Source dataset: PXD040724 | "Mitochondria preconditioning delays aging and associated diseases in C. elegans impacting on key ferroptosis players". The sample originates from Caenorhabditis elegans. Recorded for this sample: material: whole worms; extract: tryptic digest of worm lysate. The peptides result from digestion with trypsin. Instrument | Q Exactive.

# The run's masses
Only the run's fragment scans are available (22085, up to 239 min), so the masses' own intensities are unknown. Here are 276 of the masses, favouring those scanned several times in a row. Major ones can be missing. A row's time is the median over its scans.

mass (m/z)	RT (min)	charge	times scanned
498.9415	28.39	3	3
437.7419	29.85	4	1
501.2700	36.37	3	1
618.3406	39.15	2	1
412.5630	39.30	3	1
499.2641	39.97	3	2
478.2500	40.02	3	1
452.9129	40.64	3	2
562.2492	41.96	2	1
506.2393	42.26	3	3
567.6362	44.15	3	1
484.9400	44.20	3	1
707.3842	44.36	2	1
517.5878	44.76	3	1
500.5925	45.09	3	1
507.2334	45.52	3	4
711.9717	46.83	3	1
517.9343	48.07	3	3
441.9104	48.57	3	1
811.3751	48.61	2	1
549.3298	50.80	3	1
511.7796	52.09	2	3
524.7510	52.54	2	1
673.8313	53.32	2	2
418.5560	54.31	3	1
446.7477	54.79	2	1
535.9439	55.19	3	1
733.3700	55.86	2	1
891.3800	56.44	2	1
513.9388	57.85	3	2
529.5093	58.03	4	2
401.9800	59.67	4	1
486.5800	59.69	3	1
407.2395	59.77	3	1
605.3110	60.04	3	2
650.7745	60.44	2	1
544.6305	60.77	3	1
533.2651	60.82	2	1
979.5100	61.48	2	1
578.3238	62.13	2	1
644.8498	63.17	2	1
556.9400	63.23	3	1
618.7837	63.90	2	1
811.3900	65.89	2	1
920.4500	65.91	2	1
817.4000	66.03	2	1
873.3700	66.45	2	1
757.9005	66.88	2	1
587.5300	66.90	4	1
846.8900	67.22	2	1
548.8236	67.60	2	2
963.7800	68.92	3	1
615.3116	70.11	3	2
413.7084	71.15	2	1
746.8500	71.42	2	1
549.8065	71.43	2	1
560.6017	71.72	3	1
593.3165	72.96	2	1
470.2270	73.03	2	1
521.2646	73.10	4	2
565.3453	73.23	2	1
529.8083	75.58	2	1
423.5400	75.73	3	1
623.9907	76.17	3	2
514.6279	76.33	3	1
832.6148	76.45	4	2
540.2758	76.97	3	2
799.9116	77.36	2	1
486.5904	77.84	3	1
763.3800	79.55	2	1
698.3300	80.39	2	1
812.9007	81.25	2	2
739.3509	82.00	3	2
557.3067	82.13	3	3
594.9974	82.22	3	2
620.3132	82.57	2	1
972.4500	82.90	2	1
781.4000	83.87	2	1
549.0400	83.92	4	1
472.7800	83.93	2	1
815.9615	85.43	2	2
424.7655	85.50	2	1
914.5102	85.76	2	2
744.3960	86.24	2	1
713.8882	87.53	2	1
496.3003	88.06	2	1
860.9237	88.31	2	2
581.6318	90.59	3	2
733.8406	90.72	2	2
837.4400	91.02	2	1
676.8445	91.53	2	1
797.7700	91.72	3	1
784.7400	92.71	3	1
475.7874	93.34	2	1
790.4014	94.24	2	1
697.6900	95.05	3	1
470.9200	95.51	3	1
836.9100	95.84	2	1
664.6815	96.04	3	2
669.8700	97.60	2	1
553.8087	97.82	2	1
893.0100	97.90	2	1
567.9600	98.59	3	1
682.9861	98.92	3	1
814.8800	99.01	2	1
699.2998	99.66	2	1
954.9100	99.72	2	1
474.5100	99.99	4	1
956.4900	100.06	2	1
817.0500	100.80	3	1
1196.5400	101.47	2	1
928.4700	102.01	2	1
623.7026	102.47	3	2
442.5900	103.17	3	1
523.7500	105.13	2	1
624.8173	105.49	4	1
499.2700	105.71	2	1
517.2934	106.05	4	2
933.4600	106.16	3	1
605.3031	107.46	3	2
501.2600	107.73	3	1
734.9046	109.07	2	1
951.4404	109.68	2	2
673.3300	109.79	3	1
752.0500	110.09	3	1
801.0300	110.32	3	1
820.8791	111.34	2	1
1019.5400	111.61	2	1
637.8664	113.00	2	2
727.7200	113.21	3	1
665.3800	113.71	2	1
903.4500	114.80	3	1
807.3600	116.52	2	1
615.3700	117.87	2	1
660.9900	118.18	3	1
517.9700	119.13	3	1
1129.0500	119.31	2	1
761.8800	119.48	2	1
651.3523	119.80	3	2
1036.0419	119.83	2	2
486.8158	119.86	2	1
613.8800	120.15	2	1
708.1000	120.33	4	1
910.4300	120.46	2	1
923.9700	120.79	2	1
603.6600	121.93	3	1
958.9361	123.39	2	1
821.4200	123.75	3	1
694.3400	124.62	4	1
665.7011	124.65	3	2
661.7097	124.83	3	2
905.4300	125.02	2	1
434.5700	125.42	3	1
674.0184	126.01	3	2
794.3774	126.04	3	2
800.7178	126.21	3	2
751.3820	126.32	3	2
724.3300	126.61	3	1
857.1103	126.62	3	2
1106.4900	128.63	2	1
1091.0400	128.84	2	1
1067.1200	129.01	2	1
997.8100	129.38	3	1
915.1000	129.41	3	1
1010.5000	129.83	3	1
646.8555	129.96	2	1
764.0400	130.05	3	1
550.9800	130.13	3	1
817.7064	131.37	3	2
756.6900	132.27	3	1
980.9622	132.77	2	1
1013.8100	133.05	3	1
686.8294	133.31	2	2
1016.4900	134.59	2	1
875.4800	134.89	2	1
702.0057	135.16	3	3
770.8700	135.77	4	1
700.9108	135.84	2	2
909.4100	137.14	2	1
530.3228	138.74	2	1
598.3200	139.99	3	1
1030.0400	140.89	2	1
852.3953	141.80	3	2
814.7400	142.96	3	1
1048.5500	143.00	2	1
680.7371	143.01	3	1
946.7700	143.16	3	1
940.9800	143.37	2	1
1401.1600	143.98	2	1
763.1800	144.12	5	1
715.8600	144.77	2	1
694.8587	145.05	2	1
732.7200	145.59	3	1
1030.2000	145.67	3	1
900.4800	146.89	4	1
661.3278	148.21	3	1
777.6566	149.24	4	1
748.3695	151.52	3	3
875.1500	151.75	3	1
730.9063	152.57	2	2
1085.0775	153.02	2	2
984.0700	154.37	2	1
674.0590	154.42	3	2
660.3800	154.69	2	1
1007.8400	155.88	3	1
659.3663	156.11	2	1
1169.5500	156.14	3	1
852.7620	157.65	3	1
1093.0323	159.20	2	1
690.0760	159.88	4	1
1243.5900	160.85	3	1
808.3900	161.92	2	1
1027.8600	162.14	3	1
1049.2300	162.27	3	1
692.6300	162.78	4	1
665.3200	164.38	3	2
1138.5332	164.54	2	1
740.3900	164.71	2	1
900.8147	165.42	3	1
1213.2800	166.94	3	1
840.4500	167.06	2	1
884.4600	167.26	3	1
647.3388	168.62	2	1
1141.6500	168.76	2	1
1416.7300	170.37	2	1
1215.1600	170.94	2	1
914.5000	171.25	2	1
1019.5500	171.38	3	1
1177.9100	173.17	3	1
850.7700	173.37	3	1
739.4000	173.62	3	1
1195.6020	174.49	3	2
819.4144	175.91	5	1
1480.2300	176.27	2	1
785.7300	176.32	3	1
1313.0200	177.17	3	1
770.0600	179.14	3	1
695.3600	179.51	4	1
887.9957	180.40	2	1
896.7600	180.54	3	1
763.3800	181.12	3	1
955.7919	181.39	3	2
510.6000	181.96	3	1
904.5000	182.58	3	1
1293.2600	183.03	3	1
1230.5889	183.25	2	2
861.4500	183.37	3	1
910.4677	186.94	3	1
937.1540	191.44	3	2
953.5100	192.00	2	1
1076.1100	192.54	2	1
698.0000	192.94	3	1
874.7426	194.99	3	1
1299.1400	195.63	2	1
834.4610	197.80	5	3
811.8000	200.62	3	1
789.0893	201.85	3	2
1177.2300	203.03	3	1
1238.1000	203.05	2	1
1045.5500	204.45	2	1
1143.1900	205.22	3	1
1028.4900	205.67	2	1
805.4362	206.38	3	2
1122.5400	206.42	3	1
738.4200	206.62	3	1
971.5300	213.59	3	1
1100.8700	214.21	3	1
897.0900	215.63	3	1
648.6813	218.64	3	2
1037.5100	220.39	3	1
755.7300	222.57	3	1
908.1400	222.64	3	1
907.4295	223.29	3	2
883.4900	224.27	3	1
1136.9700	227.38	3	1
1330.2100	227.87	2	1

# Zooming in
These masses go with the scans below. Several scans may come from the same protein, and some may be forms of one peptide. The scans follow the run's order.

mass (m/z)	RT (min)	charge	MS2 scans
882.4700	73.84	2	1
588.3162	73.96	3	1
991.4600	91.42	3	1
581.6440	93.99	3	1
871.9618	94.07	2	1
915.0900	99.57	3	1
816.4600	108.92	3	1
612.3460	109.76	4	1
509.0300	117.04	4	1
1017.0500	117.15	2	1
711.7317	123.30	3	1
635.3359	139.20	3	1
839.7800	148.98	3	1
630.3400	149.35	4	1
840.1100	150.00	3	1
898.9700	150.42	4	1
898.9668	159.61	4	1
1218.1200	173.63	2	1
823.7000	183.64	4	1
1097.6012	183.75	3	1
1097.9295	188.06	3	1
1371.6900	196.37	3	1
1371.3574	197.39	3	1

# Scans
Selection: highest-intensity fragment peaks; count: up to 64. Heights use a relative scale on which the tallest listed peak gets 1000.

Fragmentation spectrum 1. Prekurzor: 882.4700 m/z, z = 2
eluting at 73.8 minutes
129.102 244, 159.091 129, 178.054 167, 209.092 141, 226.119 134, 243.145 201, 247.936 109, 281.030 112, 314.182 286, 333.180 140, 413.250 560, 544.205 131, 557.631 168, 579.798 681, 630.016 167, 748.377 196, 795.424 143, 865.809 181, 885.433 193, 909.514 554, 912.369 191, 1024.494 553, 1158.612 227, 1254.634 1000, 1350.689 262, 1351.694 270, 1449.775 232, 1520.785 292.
Best hit: NKAVVQVFEGTSGIDAK isolated at M+1
Match confidence: 0.55
Alternatives: NKAVVQVFEGTTGVDAK isolated at M+1 (0.35)
The evidence is split between these peptides.
From: V-type proton ATPase subunit B 1 (vha-12, Q19626), if the peptide is right
Fragment ions under the best match: 413.25 (b4) | 1024.49 (y10) | 1520.79 (y15) | 314.18 (b3) | 1351.69 (y13 13C) | 1350.69 (y13) | 129.10 (y1-H2O) | 243.15 (b2) | 748.38 (y8) | 333.18 (y3) | 226.12 (b2-NH3)

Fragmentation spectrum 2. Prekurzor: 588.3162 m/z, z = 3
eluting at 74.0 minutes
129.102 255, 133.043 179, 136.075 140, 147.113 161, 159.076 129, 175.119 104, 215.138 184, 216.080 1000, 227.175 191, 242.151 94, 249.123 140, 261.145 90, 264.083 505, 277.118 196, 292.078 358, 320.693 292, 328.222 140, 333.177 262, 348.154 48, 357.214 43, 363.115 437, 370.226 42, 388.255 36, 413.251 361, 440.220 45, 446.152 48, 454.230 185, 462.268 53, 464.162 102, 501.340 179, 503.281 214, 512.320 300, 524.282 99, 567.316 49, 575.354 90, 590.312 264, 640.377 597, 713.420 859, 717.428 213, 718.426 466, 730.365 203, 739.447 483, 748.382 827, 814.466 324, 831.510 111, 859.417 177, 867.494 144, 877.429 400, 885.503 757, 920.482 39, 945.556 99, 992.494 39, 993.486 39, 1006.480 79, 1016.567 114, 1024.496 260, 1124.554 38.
Best hit: NKAVVQVFEGTSGIDAK
Match confidence: 0.98
From: V-type proton ATPase subunit B 1 (vha-12, Q19626)
Fragment ions: 748.38 (y8) | 640.38 (b6) | 739.45 (b7) | 877.43 (y9) | 413.25 (b4) | 512.32 (b5) | 320.69 (b6++) | 590.31 (y6) | 333.18 (y3) | 1024.50 (y10) | 129.10 (y1-H2O) | 503.28 (y5) | 859.42 (y9-H2O) | 147.11 (y1) | 1006.48 (y10-H2O) | 370.23 (b7++)
Apparently also in the isolation window: C[Carbamidomethyl]MATPDLQIK, 2+, precursor 588.79. Ions: 292.08 (b2) | 363.12 (b3) | 388.26 (y3) | 464.16 (b4) | 501.34 (y4) | 713.42 (y6) | 814.47 (y7) | 885.50 (y8)

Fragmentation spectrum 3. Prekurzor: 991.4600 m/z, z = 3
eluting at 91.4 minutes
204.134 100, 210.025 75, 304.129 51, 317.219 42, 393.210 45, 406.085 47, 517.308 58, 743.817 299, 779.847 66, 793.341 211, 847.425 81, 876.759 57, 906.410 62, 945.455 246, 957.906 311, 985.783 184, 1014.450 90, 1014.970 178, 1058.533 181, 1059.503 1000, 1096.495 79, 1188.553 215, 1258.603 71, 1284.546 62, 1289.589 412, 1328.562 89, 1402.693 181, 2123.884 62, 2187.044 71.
Best hit: SAIGEGMTREDHSDVSNQLYAC[Carbamidomethyl]YAIGK
Match confidence: 0.90
From: V-type proton ATPase subunit B 1 (vha-12, Q19626)
Fragment ions: 957.91 (b18++) | 743.82 (b14++) | 945.46 (y8) | 793.34 (b15++) | 985.78 (precursor-NH3+++) | 1058.53 (y9) | 204.13 (y2) | 1014.45 (b19++) | 1328.56 (b24++) | 1284.55 (b12) | 317.22 (y3)

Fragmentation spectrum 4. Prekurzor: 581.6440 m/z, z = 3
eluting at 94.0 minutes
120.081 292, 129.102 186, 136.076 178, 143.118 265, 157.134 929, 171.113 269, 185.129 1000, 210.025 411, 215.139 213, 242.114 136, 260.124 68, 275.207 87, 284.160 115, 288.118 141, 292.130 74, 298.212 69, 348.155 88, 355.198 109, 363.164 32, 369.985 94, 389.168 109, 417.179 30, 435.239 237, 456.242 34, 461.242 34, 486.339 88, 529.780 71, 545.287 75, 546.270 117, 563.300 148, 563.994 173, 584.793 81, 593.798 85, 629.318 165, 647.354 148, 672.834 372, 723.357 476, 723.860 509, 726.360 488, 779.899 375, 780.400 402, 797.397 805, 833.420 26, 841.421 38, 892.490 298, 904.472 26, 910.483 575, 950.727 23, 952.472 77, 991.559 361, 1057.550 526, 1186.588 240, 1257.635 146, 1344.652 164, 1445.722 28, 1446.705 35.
Best hit: IALTSAEFLAYQC[Carbamidomethyl]KK
Match confidence: 0.99
From: V-type proton ATPase subunit B 1 (vha-12, Q19626)
Fragment ions: 185.13 (b2) | 157.13 (a2) | 797.40 (y6) | 910.48 (y7) | 1057.55 (y8) | 723.86 (y12++ 13C) | 726.36 (y5) | 723.36 (y12++) | 780.40 (y13++ 13C) | 779.90 (y13++) | 672.83 (y11++) | 120.08 (imm(F)) | 1186.59 (y9) | 435.24 (y3) | 215.14 (int(LT)) | 129.10 (y1-H2O) | 136.08 (imm(Y)) | 629.32 (y10++) | 1344.65 (y11) | 563.30 (y4) | 1257.64 (y10) | 288.12 (int(SAE)) | 242.11 (int(TSA-H2O)) | 546.27 (y4-NH3) | 389.17 (int(TSAE)) | 348.16 (int(AEF)) | 275.21 (y2) | 593.80 (y9++) | 584.79 (y9-H2O++) | 545.29 (y4-H2O) | 292.13 (int(YQ)) | 298.21 (b3) | 260.12 (int(TSA)) | 461.24 (int(AEFL)) | 363.16 (int(AYQ)) | 1445.72 (y12)

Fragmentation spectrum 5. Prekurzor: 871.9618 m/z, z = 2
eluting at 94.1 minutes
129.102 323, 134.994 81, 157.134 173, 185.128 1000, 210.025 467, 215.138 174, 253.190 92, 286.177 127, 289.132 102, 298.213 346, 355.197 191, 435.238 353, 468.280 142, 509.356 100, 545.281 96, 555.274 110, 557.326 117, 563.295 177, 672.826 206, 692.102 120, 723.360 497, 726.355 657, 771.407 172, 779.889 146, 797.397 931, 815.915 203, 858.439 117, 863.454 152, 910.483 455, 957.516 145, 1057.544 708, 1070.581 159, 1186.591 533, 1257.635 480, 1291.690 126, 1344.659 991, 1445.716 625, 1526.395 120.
The same neutral mass as scan 4, in a different charge state and at about the same time. Shared peaks include scan 4's y8, y9, y10, y11, y11++, y12, y12++ and y13++.
Best hit: IALTSAEFLAYQC[Carbamidomethyl]KK
Match confidence: 0.99
From: V-type proton ATPase subunit B 1 (vha-12, Q19626)
Fragment ions: 185.13 (b2) | 1344.66 (y11) | 797.40 (y6) | 1057.54 (y8) | 726.36 (y5) | 1445.72 (y12) | 1186.59 (y9) | 723.36 (y12++) | 1257.64 (y10) | 910.48 (y7) | 435.24 (y3) | 298.21 (b3) | 129.10 (y1-H2O) | 672.83 (y11++) | 563.30 (y4) | 215.14 (int(LT)) | 157.13 (a2) | 863.45 (precursor-NH3++) | 779.89 (y13++) | 468.28 (b5-H2O) | 286.18 (int(ALT)) | 557.33 (b6) | 289.13 (int(C[Carbamidomethyl]K)) | 545.28 (y4-H2O)

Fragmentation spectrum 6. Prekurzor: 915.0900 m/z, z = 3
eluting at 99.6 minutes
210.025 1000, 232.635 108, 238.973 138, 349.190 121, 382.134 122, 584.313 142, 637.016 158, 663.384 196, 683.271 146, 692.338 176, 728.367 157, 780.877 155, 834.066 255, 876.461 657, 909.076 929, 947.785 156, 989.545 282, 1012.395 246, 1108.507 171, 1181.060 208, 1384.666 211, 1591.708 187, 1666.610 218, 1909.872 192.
Best hit: EDHSDVSNQLYAC[Carbamidomethyl]YAIGKDVQAMK isolated at M+1
Match confidence: 0.90
From: V-type proton ATPase subunit B 1 (vha-12, Q19626)
Fragment ions: 909.08 (precursor-NH3+++) | 876.46 (y8) | 989.55 (y9) | 1012.40 (b9) | 1181.06 (y21++) | 692.34 (y12++) | 382.13 (b3) | 349.19 (y3)

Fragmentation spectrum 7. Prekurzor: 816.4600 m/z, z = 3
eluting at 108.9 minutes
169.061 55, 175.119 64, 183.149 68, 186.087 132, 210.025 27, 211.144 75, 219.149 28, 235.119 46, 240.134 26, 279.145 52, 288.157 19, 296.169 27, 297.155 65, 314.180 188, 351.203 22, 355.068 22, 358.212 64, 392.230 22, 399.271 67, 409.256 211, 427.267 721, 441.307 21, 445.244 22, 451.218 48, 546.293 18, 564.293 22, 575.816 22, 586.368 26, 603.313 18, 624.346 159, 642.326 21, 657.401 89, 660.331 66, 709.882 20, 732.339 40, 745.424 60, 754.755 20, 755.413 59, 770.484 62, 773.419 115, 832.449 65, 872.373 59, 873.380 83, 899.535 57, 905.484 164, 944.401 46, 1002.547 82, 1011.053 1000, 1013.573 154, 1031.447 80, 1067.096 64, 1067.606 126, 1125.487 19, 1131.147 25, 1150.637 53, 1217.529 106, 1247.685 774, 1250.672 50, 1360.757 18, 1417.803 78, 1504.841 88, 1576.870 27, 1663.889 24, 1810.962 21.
Best hit: GQKIPIFSASGLPHNEIAAQIVR isolated at M+1
Match confidence: 0.99
From: V-type proton ATPase subunit B 1 (vha-12, Q19626)
Fragment ions: 1247.69 (y11) | 427.27 (b4) | 409.26 (b4-H2O) | 314.18 (b3) | 905.48 (y17++) | 624.35 (y11++) | 1013.57 (y9) | 186.09 (b2) | 1067.61 (y20++ 13C) | 657.40 (y6) | 1504.84 (y14) | 1417.80 (y13) | 211.14 (int(IP)) | 183.15 (int(IP-CO)) | 399.27 (a4) | 297.16 (b3-NH3) | 358.21 (int(PIF)) | 175.12 (y1) | 1067.10 (y20++) | 770.48 (y7) | 899.54 (y8) | 169.06 (b2-NH3) | 1150.64 (y10) | 235.12 (int(PH)) | 296.17 (b3-H2O) | 586.37 (y5) | 1131.15 (y21++) | 575.82 (y10++) | 445.24 (int(PIFS)) | 1360.76 (y12) | 603.31 (int(PIFSAS))

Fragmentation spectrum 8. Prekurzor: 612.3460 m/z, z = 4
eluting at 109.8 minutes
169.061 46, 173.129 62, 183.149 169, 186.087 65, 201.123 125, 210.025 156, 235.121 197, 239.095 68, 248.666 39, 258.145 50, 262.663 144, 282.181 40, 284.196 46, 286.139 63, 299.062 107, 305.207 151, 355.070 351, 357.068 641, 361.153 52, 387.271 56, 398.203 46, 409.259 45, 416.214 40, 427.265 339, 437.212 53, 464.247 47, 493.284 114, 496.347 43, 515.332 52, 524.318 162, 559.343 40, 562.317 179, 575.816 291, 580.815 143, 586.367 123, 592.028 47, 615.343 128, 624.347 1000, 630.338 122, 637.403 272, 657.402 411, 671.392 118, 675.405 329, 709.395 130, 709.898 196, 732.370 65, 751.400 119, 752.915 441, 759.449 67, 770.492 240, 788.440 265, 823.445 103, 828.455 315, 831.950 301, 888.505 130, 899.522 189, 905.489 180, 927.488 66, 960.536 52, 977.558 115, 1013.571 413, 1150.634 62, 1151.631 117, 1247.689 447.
Best hit: GQKIPIFSASGLPHNEIAAQIVR
Match confidence: 0.99
From: V-type proton ATPase subunit B 1 (vha-12, Q19626)
Fragment ions: 624.35 (y11++) | 1247.69 (y11) | 752.92 (y14++) | 1013.57 (y9) | 657.40 (y6) | 427.27 (b4) | 831.95 (y16++) | 575.82 (y10++) | 637.40 (b6) | 788.44 (y15++) | 770.49 (y7) | 235.12 (int(PH)) | 709.90 (y13++ 13C) | 899.52 (y8) | 905.49 (y17++) | 524.32 (b5) | 262.66 (b5++) | 709.40 (y13++) | 615.34 (y11-H2O++) | 586.37 (y5) | 823.45 (y16-NH3++) | 186.09 (b2) | 1150.63 (y10) | 387.27 (y3) | 515.33 (y4) | 258.15 (int(SGL)) | 169.06 (b2-NH3) | 409.26 (b4-H2O)

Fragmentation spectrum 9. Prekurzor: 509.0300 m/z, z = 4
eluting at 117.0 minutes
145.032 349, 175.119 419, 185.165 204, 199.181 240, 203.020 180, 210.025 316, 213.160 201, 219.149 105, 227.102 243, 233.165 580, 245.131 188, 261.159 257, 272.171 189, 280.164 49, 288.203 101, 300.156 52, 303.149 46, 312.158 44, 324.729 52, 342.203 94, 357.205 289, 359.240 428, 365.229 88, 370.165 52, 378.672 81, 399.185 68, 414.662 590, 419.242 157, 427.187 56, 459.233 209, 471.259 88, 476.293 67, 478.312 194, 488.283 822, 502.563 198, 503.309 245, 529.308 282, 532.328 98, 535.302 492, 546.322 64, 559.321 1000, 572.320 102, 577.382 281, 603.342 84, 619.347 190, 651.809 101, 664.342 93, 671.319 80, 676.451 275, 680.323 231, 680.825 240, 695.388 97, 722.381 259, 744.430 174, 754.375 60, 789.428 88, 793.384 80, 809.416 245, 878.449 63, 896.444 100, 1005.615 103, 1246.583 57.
Best hit: KHVLVVLTDMSSYAEALR isolated at M+1
Match confidence: 0.99
From: V-type proton ATPase subunit B 1 (vha-12, Q19626) (or a close relative)
Fragment ions: 559.32 (y5) | 488.28 (y4) | 359.24 (y3) | 175.12 (y1) | 577.38 (b5) | 676.45 (b6) | 722.38 (y6) | 809.42 (y7) | 503.31 (b9++) | 478.31 (b4) | 1005.62 (b9) | 288.20 (y2) | 896.44 (y8) | 471.26 (y4-NH3) | 365.23 (b3) | 603.34 (b11-H2O++) | 280.16 (y5++)

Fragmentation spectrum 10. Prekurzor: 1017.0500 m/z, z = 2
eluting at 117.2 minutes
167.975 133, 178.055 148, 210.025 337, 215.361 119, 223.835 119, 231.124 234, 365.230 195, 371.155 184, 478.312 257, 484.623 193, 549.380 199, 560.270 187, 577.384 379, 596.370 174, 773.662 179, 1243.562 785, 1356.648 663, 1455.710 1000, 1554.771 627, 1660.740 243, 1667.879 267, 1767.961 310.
Best hit: KHVLVVLTDMSSYAEALR isolated at M+1
Match confidence: 0.90
From: V-type proton ATPase subunit B 1 (vha-12, Q19626) (or a close relative)
Fragment ions: 1455.71 (y13) | 1243.56 (y11) | 1356.65 (y12) | 1554.77 (y14) | 577.38 (b5) | 1667.88 (y15) | 478.31 (b4) | 365.23 (b3)

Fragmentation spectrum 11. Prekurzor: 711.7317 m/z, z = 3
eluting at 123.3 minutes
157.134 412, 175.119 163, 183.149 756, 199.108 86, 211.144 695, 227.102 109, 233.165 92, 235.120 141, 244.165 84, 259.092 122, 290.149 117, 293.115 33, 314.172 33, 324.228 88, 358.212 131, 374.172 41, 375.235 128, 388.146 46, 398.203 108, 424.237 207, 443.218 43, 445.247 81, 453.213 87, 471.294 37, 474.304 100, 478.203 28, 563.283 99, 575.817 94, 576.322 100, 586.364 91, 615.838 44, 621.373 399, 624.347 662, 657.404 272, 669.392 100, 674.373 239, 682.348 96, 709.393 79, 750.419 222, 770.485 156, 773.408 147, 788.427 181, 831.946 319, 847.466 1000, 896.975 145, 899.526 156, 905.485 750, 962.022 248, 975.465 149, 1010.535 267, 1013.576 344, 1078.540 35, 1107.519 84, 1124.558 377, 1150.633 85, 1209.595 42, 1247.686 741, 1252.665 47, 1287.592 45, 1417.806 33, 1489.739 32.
Compared with scan 8, the neutral mass is about 313.18 Da lighter. Recurring here: scan 8's y10, y10++, y11, y11++, y13++, y15++, y16++ and y17++. Shifted by that mass: that scan's b6 to 324.23 (b3 here).
Best hit: IPIFSASGLPHNEIAAQIVR
Match confidence: 0.99
From: V-type proton ATPase subunit B 1 (vha-12, Q19626)
Fragment ions: 183.15 (a2) | 905.49 (y17++) | 1247.69 (y11) | 211.14 (b2) | 624.35 (y11++) | 1013.58 (y9) | 831.95 (y16++) | 657.40 (y6) | 1010.54 (y19++) | 962.02 (y18++) | 788.43 (y15++) | 175.12 (y1) | 770.49 (y7) | 899.53 (y8) | 773.41 (b8) | 896.98 (y17-NH3++) | 358.21 (int(PIF)) | 576.32 (y10++ 13C) | 682.35 (b13++) | 575.82 (y10++) | 586.36 (y5) | 324.23 (b3) | 1150.63 (y10) | 709.39 (y13++) | 615.84 (y11-NH3++) | 471.29 (b4) | 1417.81 (y13) | 478.20 (int(PHNE))
Apparently also in the isolation window: ALEEFYEKNYPEFVSLR, 3+, precursor 712.02. Ions: 314.17 (b3) | 375.24 (y3) | 474.30 (y4) | 621.37 (y5) | 847.47 (y7) | 1252.67 (y10) | 1287.59 (b10)

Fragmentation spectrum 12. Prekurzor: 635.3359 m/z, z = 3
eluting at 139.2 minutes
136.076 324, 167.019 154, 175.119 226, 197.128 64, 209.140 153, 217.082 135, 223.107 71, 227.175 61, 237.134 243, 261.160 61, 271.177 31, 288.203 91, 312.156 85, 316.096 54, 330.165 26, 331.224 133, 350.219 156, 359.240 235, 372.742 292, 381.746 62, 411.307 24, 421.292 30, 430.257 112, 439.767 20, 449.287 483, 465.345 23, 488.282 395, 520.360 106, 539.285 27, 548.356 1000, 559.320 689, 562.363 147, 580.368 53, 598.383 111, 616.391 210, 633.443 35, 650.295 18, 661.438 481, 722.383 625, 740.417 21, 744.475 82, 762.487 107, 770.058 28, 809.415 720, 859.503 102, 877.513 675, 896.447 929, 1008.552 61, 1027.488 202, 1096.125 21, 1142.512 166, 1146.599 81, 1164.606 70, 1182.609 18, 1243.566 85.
Best hit: HVLVVLTDMSSYAEALR
Match confidence: 0.99
From: V-type proton ATPase subunit B 1 (vha-12, Q19626) (or a close relative)
Fragment ions: 548.36 (b5) | 896.45 (y8) | 809.42 (y7) | 559.32 (y5) | 877.51 (b8) | 722.38 (y6) | 449.29 (b4) | 661.44 (b6) | 488.28 (y4) | 136.08 (imm(Y)) | 372.74 (b7-H2O++) | 237.13 (b2) | 359.24 (y3) | 175.12 (y1) | 1027.49 (y9) | 1142.51 (y10) | 350.22 (b3) | 209.14 (a2) | 217.08 (int(TD)) | 331.22 (b6++) | 430.26 (b8-H2O++) | 762.49 (b7) | 520.36 (a5) | 859.50 (b8-H2O) | 288.20 (y2) | 1243.57 (y11) | 312.16 (int(LTD-H2O)) | 744.48 (b7-H2O) | 1164.61 (b11-H2O) | 381.75 (b7++) | 1008.55 (b9) | 633.44 (a6) | 271.18 (y2-NH3) | 421.29 (a4) | 330.17 (int(LTD)) | 1182.61 (b11)

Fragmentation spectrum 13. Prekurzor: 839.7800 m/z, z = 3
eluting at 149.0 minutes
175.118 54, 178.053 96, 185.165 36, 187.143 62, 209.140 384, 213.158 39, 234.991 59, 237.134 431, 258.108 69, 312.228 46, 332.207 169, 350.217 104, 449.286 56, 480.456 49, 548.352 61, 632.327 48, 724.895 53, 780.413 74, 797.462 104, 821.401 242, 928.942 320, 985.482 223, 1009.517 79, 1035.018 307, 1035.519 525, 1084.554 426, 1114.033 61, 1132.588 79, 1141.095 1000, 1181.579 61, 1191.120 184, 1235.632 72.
Against scan 12, the neutral mass is about 613.33 Da heavier. Recurring here: that scan's b2, b3, b4, b5 and y1.
Best hit: HVLVVLTDMSSYAEALREVSAAR
Match confidence: 0.90
From: V-type proton ATPase subunit B 1 (vha-12, Q19626)
Fragment ions: 1141.10 (y21++) | 1035.52 (y19++ 13C) | 237.13 (b2) | 1084.55 (y20++) | 209.14 (a2) | 928.94 (y17++) | 1035.02 (y19++) | 985.48 (y18++) | 332.21 (b3-H2O) | 350.22 (b3) | 1132.59 (y21-NH3++) | 548.35 (b5) | 449.29 (b4) | 175.12 (y1) | 632.33 (y6) | 312.23 (int(VLV)) | 213.16 (int(VL)) | 185.17 (int(VL-CO))

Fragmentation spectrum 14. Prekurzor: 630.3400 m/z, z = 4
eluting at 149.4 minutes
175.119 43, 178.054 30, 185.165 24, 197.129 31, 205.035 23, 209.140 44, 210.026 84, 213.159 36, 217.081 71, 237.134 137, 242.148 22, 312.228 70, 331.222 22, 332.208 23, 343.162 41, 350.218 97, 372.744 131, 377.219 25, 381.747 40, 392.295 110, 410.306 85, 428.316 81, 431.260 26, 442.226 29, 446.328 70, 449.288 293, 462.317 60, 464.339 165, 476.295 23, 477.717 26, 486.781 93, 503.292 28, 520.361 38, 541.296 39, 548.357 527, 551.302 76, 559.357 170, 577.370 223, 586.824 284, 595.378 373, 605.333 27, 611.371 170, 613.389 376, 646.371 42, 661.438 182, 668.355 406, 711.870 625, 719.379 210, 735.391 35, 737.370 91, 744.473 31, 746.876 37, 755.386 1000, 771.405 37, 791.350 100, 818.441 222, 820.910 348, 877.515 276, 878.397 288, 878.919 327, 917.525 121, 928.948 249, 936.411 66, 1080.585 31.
Best hit: HVLVVLTDMSSYAEALREVSAAR isolated at M+1
Match confidence: 0.99
From: V-type proton ATPase subunit B 1 (vha-12, Q19626)
Fragment ions: 755.39 (y14++) | 711.87 (y13++) | 548.36 (b5) | 668.36 (y12++) | 820.91 (y15++) | 449.29 (b4) | 586.82 (y11++) | 877.52 (b8) | 928.95 (y17++) | 661.44 (b6) | 237.13 (b2) | 372.74 (b7-H2O++) | 350.22 (b3) | 486.78 (y9++) | 551.30 (y10++) | 217.08 (int(TD)) | 312.23 (int(VLV)) | 209.14 (a2) | 175.12 (y1) | 381.75 (b7++) | 520.36 (a5) | 771.41 (y7-NH3) | 746.88 (y14-NH3++) | 213.16 (int(VL)) | 744.47 (b7-H2O) | 503.29 (y5) | 185.17 (int(VL-CO)) | 332.21 (b3-H2O) | 331.22 (b6++)

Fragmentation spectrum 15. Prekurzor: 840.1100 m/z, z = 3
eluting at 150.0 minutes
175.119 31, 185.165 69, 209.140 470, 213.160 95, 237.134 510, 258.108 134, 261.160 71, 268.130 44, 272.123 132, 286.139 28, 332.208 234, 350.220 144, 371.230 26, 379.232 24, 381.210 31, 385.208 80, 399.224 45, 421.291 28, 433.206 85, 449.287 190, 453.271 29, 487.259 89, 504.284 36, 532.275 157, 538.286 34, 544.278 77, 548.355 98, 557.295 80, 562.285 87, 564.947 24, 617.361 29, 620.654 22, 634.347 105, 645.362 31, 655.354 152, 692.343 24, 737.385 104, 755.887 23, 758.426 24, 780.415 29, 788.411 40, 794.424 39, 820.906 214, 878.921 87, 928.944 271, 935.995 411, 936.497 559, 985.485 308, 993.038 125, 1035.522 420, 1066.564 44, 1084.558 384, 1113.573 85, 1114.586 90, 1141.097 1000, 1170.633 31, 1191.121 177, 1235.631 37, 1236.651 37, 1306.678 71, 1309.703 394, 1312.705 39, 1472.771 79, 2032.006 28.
Best hit: HVLVVLTDMSSYAEALREVSAAR isolated at M+1
Match confidence: 0.90
From: V-type proton ATPase subunit B 1 (vha-12, Q19626)
Fragment ions: 1141.10 (y21++) | 237.13 (b2) | 209.14 (a2) | 1084.56 (y20++) | 985.49 (y18++) | 928.94 (y17++) | 332.21 (b3-H2O) | 820.91 (y15++) | 449.29 (b4) | 350.22 (b3) | 272.12 (int(AEA)) | 548.36 (b5) | 213.16 (int(VL)) | 385.21 (int(AEAL)) | 185.17 (int(VL-CO)) | 175.12 (y1) | 421.29 (a4)

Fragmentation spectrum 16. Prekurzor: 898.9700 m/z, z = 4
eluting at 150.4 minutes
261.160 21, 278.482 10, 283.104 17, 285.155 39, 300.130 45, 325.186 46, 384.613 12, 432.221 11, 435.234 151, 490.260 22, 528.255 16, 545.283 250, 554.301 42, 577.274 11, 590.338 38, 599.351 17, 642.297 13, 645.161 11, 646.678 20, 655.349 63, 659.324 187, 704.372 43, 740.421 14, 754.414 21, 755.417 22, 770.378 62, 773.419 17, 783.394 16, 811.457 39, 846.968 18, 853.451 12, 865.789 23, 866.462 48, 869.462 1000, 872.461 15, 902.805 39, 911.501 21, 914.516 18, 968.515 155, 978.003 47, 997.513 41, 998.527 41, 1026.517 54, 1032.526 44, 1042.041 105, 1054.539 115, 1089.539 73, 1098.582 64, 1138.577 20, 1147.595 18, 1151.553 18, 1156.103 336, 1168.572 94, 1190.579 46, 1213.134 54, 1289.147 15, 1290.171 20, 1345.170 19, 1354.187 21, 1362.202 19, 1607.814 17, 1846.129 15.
Best hit: IFNGSGKPIDKGPPVLAEDFLDINGQPINPWSR isolated at M+1
Match confidence: 0.90
From: V-type proton ATPase subunit B 1 (vha-12, Q19626)
Fragment ions: 869.46 (y7) | 1156.10 (b22++) | 545.28 (y4) | 659.32 (y5) | 968.52 (b19++) | 435.23 (y7++) | 1054.54 (y9) | 1042.04 (b20++) | 1168.57 (y10) | 1098.58 (b21++) | 325.19 (int(PIN)) | 300.13 (int(NGQ)) | 704.37 (b7) | 997.51 (y8) | 285.16 (int(ING)) | 865.79 (b25+++) | 490.26 (y8-H2O++) | 754.41 (b15++) | 261.16 (b2) | 1362.20 (b26++) | 914.52 (b9) | 1151.55 (y10-NH3) | 1147.60 (b22-NH3++) | 528.26 (y4-NH3) | 1289.15 (b25-H2O++) | 642.30 (y5-NH3) | 432.22 (b4)

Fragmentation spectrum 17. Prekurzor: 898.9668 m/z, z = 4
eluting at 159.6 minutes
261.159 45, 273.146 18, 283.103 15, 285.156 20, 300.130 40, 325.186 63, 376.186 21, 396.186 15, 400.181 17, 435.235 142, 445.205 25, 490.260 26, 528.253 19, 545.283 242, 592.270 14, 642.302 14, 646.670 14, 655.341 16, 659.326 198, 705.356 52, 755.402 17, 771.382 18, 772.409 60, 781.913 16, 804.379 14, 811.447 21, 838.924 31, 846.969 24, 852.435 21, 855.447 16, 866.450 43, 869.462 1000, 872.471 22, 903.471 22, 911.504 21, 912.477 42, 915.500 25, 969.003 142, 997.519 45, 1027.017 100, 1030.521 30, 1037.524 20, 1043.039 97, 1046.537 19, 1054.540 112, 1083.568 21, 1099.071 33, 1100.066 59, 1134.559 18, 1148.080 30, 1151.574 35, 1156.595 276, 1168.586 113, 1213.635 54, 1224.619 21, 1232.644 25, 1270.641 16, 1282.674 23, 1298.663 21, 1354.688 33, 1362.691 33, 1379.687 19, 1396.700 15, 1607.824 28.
Best hit: IFN[Deamidated]GSGKPIDKGPPVLAEDFLDINGQPINPWSR
Match confidence: 0.98
From: V-type proton ATPase subunit B 1 (vha-12, Q19626)
Fragment ions: 869.46 (y7) | 1156.60 (b22++) | 545.28 (y4) | 659.33 (y5) | 435.24 (y7++) | 969.00 (b19++) | 1168.59 (y10) | 1054.54 (y9) | 325.19 (int(PIN)) | 772.41 (y6) | 705.36 (b7) | 997.52 (y8) | 261.16 (b2) | 300.13 (int(NGQ)) | 1099.07 (b21++) | 1362.69 (b26++) | 1148.08 (b22-NH3++) | 1030.52 (b10) | 490.26 (y8-H2O++) | 915.50 (b9) | 846.97 (b17++) | 852.44 (y7-NH3) | 811.45 (b16++) | 376.19 (b3) | 1298.66 (b25++) | 285.16 (int(ING)) | 1037.52 (y9-NH3) | 1379.69 (y12-NH3) | 528.25 (y4-NH3) | 273.15 (y4++) | 755.40 (y13++) | 400.18 (int(DING)) | 1396.70 (y12) | 642.30 (y5-NH3)

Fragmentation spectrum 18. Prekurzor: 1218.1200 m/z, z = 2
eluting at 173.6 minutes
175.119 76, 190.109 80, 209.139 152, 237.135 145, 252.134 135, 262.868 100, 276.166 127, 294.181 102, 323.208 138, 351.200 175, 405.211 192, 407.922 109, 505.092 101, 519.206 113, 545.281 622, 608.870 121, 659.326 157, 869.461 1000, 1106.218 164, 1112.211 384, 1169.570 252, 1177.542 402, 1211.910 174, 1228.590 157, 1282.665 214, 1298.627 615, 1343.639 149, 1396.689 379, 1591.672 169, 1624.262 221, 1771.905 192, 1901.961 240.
Relative to scan 17, the neutral mass is about 1157.61 Da lighter. Shared peaks include that scan's y4, y5, y7 and y12.
Best hit: GPPVLAEDFLDINGQPINPWSR
Match confidence: 0.90
From: V-type proton ATPase subunit B 1 (vha-12, Q19626)
Fragment ions: 869.46 (y7) | 545.28 (y4) | 1396.69 (y12) | 351.20 (b4) | 659.33 (y5) | 323.21 (a4) | 252.13 (b3) | 294.18 (int(PPV)) | 175.12 (y1)

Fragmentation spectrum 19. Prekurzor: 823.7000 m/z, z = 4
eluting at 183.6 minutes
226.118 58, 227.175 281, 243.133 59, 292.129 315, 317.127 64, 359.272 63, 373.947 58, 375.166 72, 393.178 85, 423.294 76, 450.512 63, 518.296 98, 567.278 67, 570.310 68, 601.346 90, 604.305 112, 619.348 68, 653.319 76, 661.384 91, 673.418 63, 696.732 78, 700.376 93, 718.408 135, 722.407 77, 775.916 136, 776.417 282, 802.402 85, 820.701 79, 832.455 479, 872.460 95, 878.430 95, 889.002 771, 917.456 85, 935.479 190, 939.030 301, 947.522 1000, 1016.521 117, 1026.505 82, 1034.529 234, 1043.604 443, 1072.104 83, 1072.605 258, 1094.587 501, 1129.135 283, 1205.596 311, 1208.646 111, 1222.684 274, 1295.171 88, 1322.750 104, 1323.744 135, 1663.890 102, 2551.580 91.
Best hit: LIYQTVC[Carbamidomethyl]GVNGPLVILNDVKFPQFSEIVK isolated at M+1
Match confidence: 0.98
From: V-type proton ATPase subunit B 1 (vha-12, Q19626)
Fragment ions: 947.52 (y8) | 889.00 (y15++) | 1094.59 (y9) | 832.46 (y14++) | 1043.60 (y18++) | 292.13 (int(YQ)) | 1205.60 (b11) | 1129.14 (y20++) | 776.42 (y13++ 13C) | 227.18 (b2) | 1222.68 (y10) | 1072.61 (y19++ 13C) | 1034.53 (b9) | 935.48 (b8) | 775.92 (y13++) | 718.41 (b6) | 1016.52 (b9-H2O) | 1663.89 (y14) | 518.30 (b4) | 878.43 (b7) | 661.38 (y11++) | 601.35 (b5-H2O) | 917.46 (b8-H2O) | 393.18 (int(YQT)) | 1072.10 (y19++) | 722.41 (y6) | 423.29 (int(PLVI)) | 375.17 (int(YQT-H2O)) | 619.35 (b5) | 317.13 (int(VC[Carbamidomethyl]G)) | 359.27 (y3) | 243.13 (int(EI)) | 226.12 (int(PQ))

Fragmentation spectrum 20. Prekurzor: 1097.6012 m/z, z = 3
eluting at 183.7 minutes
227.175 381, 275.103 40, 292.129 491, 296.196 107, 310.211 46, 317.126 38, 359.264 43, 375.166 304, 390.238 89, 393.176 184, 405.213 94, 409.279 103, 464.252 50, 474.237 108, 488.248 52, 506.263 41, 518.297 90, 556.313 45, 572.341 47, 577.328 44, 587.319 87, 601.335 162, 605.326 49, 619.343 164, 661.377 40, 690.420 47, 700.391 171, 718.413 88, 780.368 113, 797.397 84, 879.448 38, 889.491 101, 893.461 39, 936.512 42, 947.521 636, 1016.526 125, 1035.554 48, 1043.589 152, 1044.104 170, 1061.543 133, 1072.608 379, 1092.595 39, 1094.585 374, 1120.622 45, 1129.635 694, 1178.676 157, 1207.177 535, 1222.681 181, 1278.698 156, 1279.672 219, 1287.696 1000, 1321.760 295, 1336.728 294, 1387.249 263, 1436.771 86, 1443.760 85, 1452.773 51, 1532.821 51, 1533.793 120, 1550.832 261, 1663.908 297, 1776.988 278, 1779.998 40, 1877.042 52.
Best hit: LIYQTVC[Carbamidomethyl]GVNGPLVILNDVKFPQFSEIVK
Match confidence: 0.99
From: V-type proton ATPase subunit B 1 (vha-12, Q19626)
Fragment ions: 947.52 (y8) | 1207.18 (y22++) | 292.13 (int(YQ)) | 227.18 (b2) | 1094.59 (y9) | 375.17 (int(YQT-H2O)) | 1663.91 (y14) | 1321.76 (y11) | 1336.73 (y24++) | 1776.99 (y15) | 1387.25 (y25++) | 1550.83 (y13) | 393.18 (int(YQT)) | 1222.68 (y10) | 619.34 (b5) | 601.34 (b5-H2O) | 1178.68 (y21++) | 1043.59 (y18++) | 1016.53 (b9-H2O) | 1533.79 (y13-NH3) | 405.21 (int(IYQ)) | 518.30 (b4) | 390.24 (b3) | 718.41 (b6) | 1436.77 (y12) | 1532.82 (y27++) | 690.42 (a6) | 310.21 (int(PLV)) | 1120.62 (y20-NH3++) | 359.26 (y3) | 506.26 (int(IYQT)) | 661.38 (y11++) | 317.13 (int(VC[Carbamidomethyl]G))

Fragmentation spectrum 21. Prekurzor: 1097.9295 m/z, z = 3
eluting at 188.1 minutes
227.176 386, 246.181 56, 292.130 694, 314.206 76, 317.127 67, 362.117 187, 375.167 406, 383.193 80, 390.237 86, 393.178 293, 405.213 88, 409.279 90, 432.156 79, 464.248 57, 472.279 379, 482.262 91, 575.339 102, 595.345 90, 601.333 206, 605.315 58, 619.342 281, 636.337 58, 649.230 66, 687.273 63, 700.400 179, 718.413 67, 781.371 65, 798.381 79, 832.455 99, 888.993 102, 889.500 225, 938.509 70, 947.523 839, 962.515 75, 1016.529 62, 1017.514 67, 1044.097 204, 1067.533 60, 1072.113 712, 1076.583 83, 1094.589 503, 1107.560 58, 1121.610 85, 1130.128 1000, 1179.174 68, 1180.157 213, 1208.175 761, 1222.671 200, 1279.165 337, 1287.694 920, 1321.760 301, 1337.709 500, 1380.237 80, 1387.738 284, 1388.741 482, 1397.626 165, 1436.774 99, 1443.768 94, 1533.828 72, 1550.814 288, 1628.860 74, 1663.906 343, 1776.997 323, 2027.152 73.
Against scan 20, this peptide measures about 0.98 Da heavier. Shared peaks include scan 20's y8, y9, y10, y11, y12, y13, y14 and y15. Shifted by that mass, divided by the ion's charge: that scan's y21++ to 1179.17, y25++ to 1387.74.
Best hit: LIYQTVC[Carbamidomethyl]GVN[Deamidated]GPLVILNDVKFPQFSEIVK
Match confidence: 0.90
From: V-type proton ATPase subunit B 1 (vha-12, Q19626)
Fragment ions: 1287.69 (y23++) | 947.52 (y8) | 1072.11 (y19++) | 292.13 (int(YQ)) | 1094.59 (y9) | 375.17 (int(YQT-H2O)) | 227.18 (b2) | 1663.91 (y14) | 1279.17 (y23-NH3++) | 1777.00 (y15) | 1321.76 (y11) | 393.18 (int(YQT)) | 1550.81 (y13) | 1387.74 (y25++) | 619.34 (b5) | 601.33 (b5-H2O) | 1222.67 (y10) | 700.40 (b6-H2O) | 888.99 (y15++) | 575.34 (y5) | 1436.77 (y12) | 832.46 (y14++) | 405.21 (int(IYQ)) | 390.24 (b3) | 1076.58 (y9-H2O) | 383.19 (int(N[Deamidated]GPL)) | 432.16 (int(C[Carbamidomethyl]GVN[Deamidated])) | 1628.86 (b15) | 1179.17 (y21++) | 317.13 (int(VC[Carbamidomethyl]G)) | 718.41 (b6) | 1017.51 (b9-NH3) | 1016.53 (b9-H2O) | 246.18 (y2)

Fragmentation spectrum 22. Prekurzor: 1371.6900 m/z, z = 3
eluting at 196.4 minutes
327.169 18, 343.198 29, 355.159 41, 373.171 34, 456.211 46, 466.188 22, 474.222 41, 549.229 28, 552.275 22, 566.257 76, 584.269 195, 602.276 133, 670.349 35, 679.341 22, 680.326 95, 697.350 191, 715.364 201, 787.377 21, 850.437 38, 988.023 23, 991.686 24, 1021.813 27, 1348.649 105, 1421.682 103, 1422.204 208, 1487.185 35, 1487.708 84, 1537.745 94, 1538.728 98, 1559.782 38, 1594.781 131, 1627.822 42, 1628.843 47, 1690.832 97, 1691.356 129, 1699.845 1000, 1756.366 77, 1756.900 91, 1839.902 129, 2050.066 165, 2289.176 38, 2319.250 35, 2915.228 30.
Best hit: DGSITQIPILTMPN[Deamidated]DDITHPIPDLTGYITEGQIYVDR
Match confidence: 0.75
From: V-type proton ATPase subunit B 1 (vha-12, Q19626), if the peptide is right
Fragment ions: 1699.85 (y30++) | 1422.20 (y25++) | 715.36 (b7) | 584.27 (b6-H2O) | 697.35 (b7-H2O) | 2050.07 (y18) | 602.28 (b6) | 1594.78 (y28++) | 1691.36 (y30-NH3++) | 1839.90 (y16) | 1690.83 (y30-H2O++) | 1487.71 (y26++) | 1756.37 (y31++) | 456.21 (b5-H2O) | 1627.82 (y14) | 355.16 (b4-H2O) | 474.22 (b5) | 850.44 (y7) | 373.17 (b4) | 343.20 (int(ITQ)) | 552.28 (y4)

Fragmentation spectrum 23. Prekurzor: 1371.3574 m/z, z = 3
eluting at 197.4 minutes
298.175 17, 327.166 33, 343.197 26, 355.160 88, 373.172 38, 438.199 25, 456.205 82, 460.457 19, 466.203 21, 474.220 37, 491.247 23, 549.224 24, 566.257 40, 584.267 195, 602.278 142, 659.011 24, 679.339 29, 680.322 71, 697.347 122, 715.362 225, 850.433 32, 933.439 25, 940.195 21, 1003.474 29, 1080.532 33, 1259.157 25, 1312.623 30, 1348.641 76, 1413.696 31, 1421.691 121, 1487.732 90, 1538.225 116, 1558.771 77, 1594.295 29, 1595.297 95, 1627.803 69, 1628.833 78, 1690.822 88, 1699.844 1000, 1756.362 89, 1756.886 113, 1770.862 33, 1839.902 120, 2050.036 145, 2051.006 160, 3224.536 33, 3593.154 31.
Best hit: DGSITQIPILTMPNDDITHPIPDLTGYITEGQIYVDR
Match confidence: 0.90
From: V-type proton ATPase subunit B 1 (vha-12, Q19626)
Fragment ions: 715.36 (b7) | 584.27 (b6-H2O) | 2050.04 (y18) | 602.28 (b6) | 697.35 (b7-H2O) | 1421.69 (y25++) | 1839.90 (y16) | 355.16 (b4-H2O) | 1690.82 (y30-NH3++) | 456.21 (b5-H2O) | 1558.77 (b29-NH3++) | 1627.80 (y14) | 373.17 (b4) | 474.22 (b5) | 1080.53 (y9) | 850.43 (y7) | 1413.70 (y12) | 1594.30 (y28++) | 343.20 (int(ITQ)) | 491.25 (int(IYVD))

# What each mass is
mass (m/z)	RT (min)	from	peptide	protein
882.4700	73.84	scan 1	NKAVVQVFEGTSGIDAK isolated at M+1 (uncertain)	vha-12, if the peptide is right
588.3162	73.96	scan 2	NKAVVQVFEGTSGIDAK	vha-12
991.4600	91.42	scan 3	SAIGEGMTREDHSDVSNQLYAC[Carbamidomethyl]YAIGK	vha-12
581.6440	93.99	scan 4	IALTSAEFLAYQC[Carbamidomethyl]KK	vha-12
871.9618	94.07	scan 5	IALTSAEFLAYQC[Carbamidomethyl]KK	vha-12
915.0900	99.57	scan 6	EDHSDVSNQLYAC[Carbamidomethyl]YAIGKDVQAMK isolated at M+1	vha-12
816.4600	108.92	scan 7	GQKIPIFSASGLPHNEIAAQIVR isolated at M+1	vha-12
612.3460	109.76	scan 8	GQKIPIFSASGLPHNEIAAQIVR	vha-12
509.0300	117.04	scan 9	KHVLVVLTDMSSYAEALR isolated at M+1	vha-12 (or a close relative)
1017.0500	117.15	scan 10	KHVLVVLTDMSSYAEALR isolated at M+1	vha-12 (or a close relative)
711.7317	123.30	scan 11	IPIFSASGLPHNEIAAQIVR	vha-12
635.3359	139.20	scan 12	HVLVVLTDMSSYAEALR	vha-12 (or a close relative)
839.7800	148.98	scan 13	HVLVVLTDMSSYAEALREVSAAR	vha-12
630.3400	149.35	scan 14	HVLVVLTDMSSYAEALREVSAAR isolated at M+1	vha-12
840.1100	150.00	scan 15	HVLVVLTDMSSYAEALREVSAAR isolated at M+1	vha-12
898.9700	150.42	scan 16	IFNGSGKPIDKGPPVLAEDFLDINGQPINPWSR isolated at M+1	vha-12
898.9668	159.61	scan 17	IFN[Deamidated]GSGKPIDKGPPVLAEDFLDINGQPINPWSR	vha-12
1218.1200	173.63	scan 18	GPPVLAEDFLDINGQPINPWSR	vha-12
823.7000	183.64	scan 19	LIYQTVC[Carbamidomethyl]GVNGPLVILNDVKFPQFSEIVK isolated at M+1	vha-12
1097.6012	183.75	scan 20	LIYQTVC[Carbamidomethyl]GVNGPLVILNDVKFPQFSEIVK	vha-12
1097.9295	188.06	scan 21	LIYQTVC[Carbamidomethyl]GVN[Deamidated]GPLVILNDVKFPQFSEIVK	vha-12
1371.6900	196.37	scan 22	DGSITQIPILTMPN[Deamidated]DDITHPIPDLTGYITEGQIYVDR (uncertain)	vha-12, if the peptide is right
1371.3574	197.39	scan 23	DGSITQIPILTMPNDDITHPIPDLTGYITEGQIYVDR	vha-12

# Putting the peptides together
- Scans 2, 3, 4, 5, 6, 7, 8, 9, 10, 11, 12, 13, 14, 15, 16, 17, 18, 19, 20, 21 and 23: 13 peptides of V-type proton ATPase subunit B 1 (vha-12, Q19626). These scans cover residues 27-55, 74-90, 113-145, 168-190, 257-294, 325-361 and 384-416 of its 491 residues. 2 of the peptides could also come from a close relative. Scans 1 and 22 may belong here too.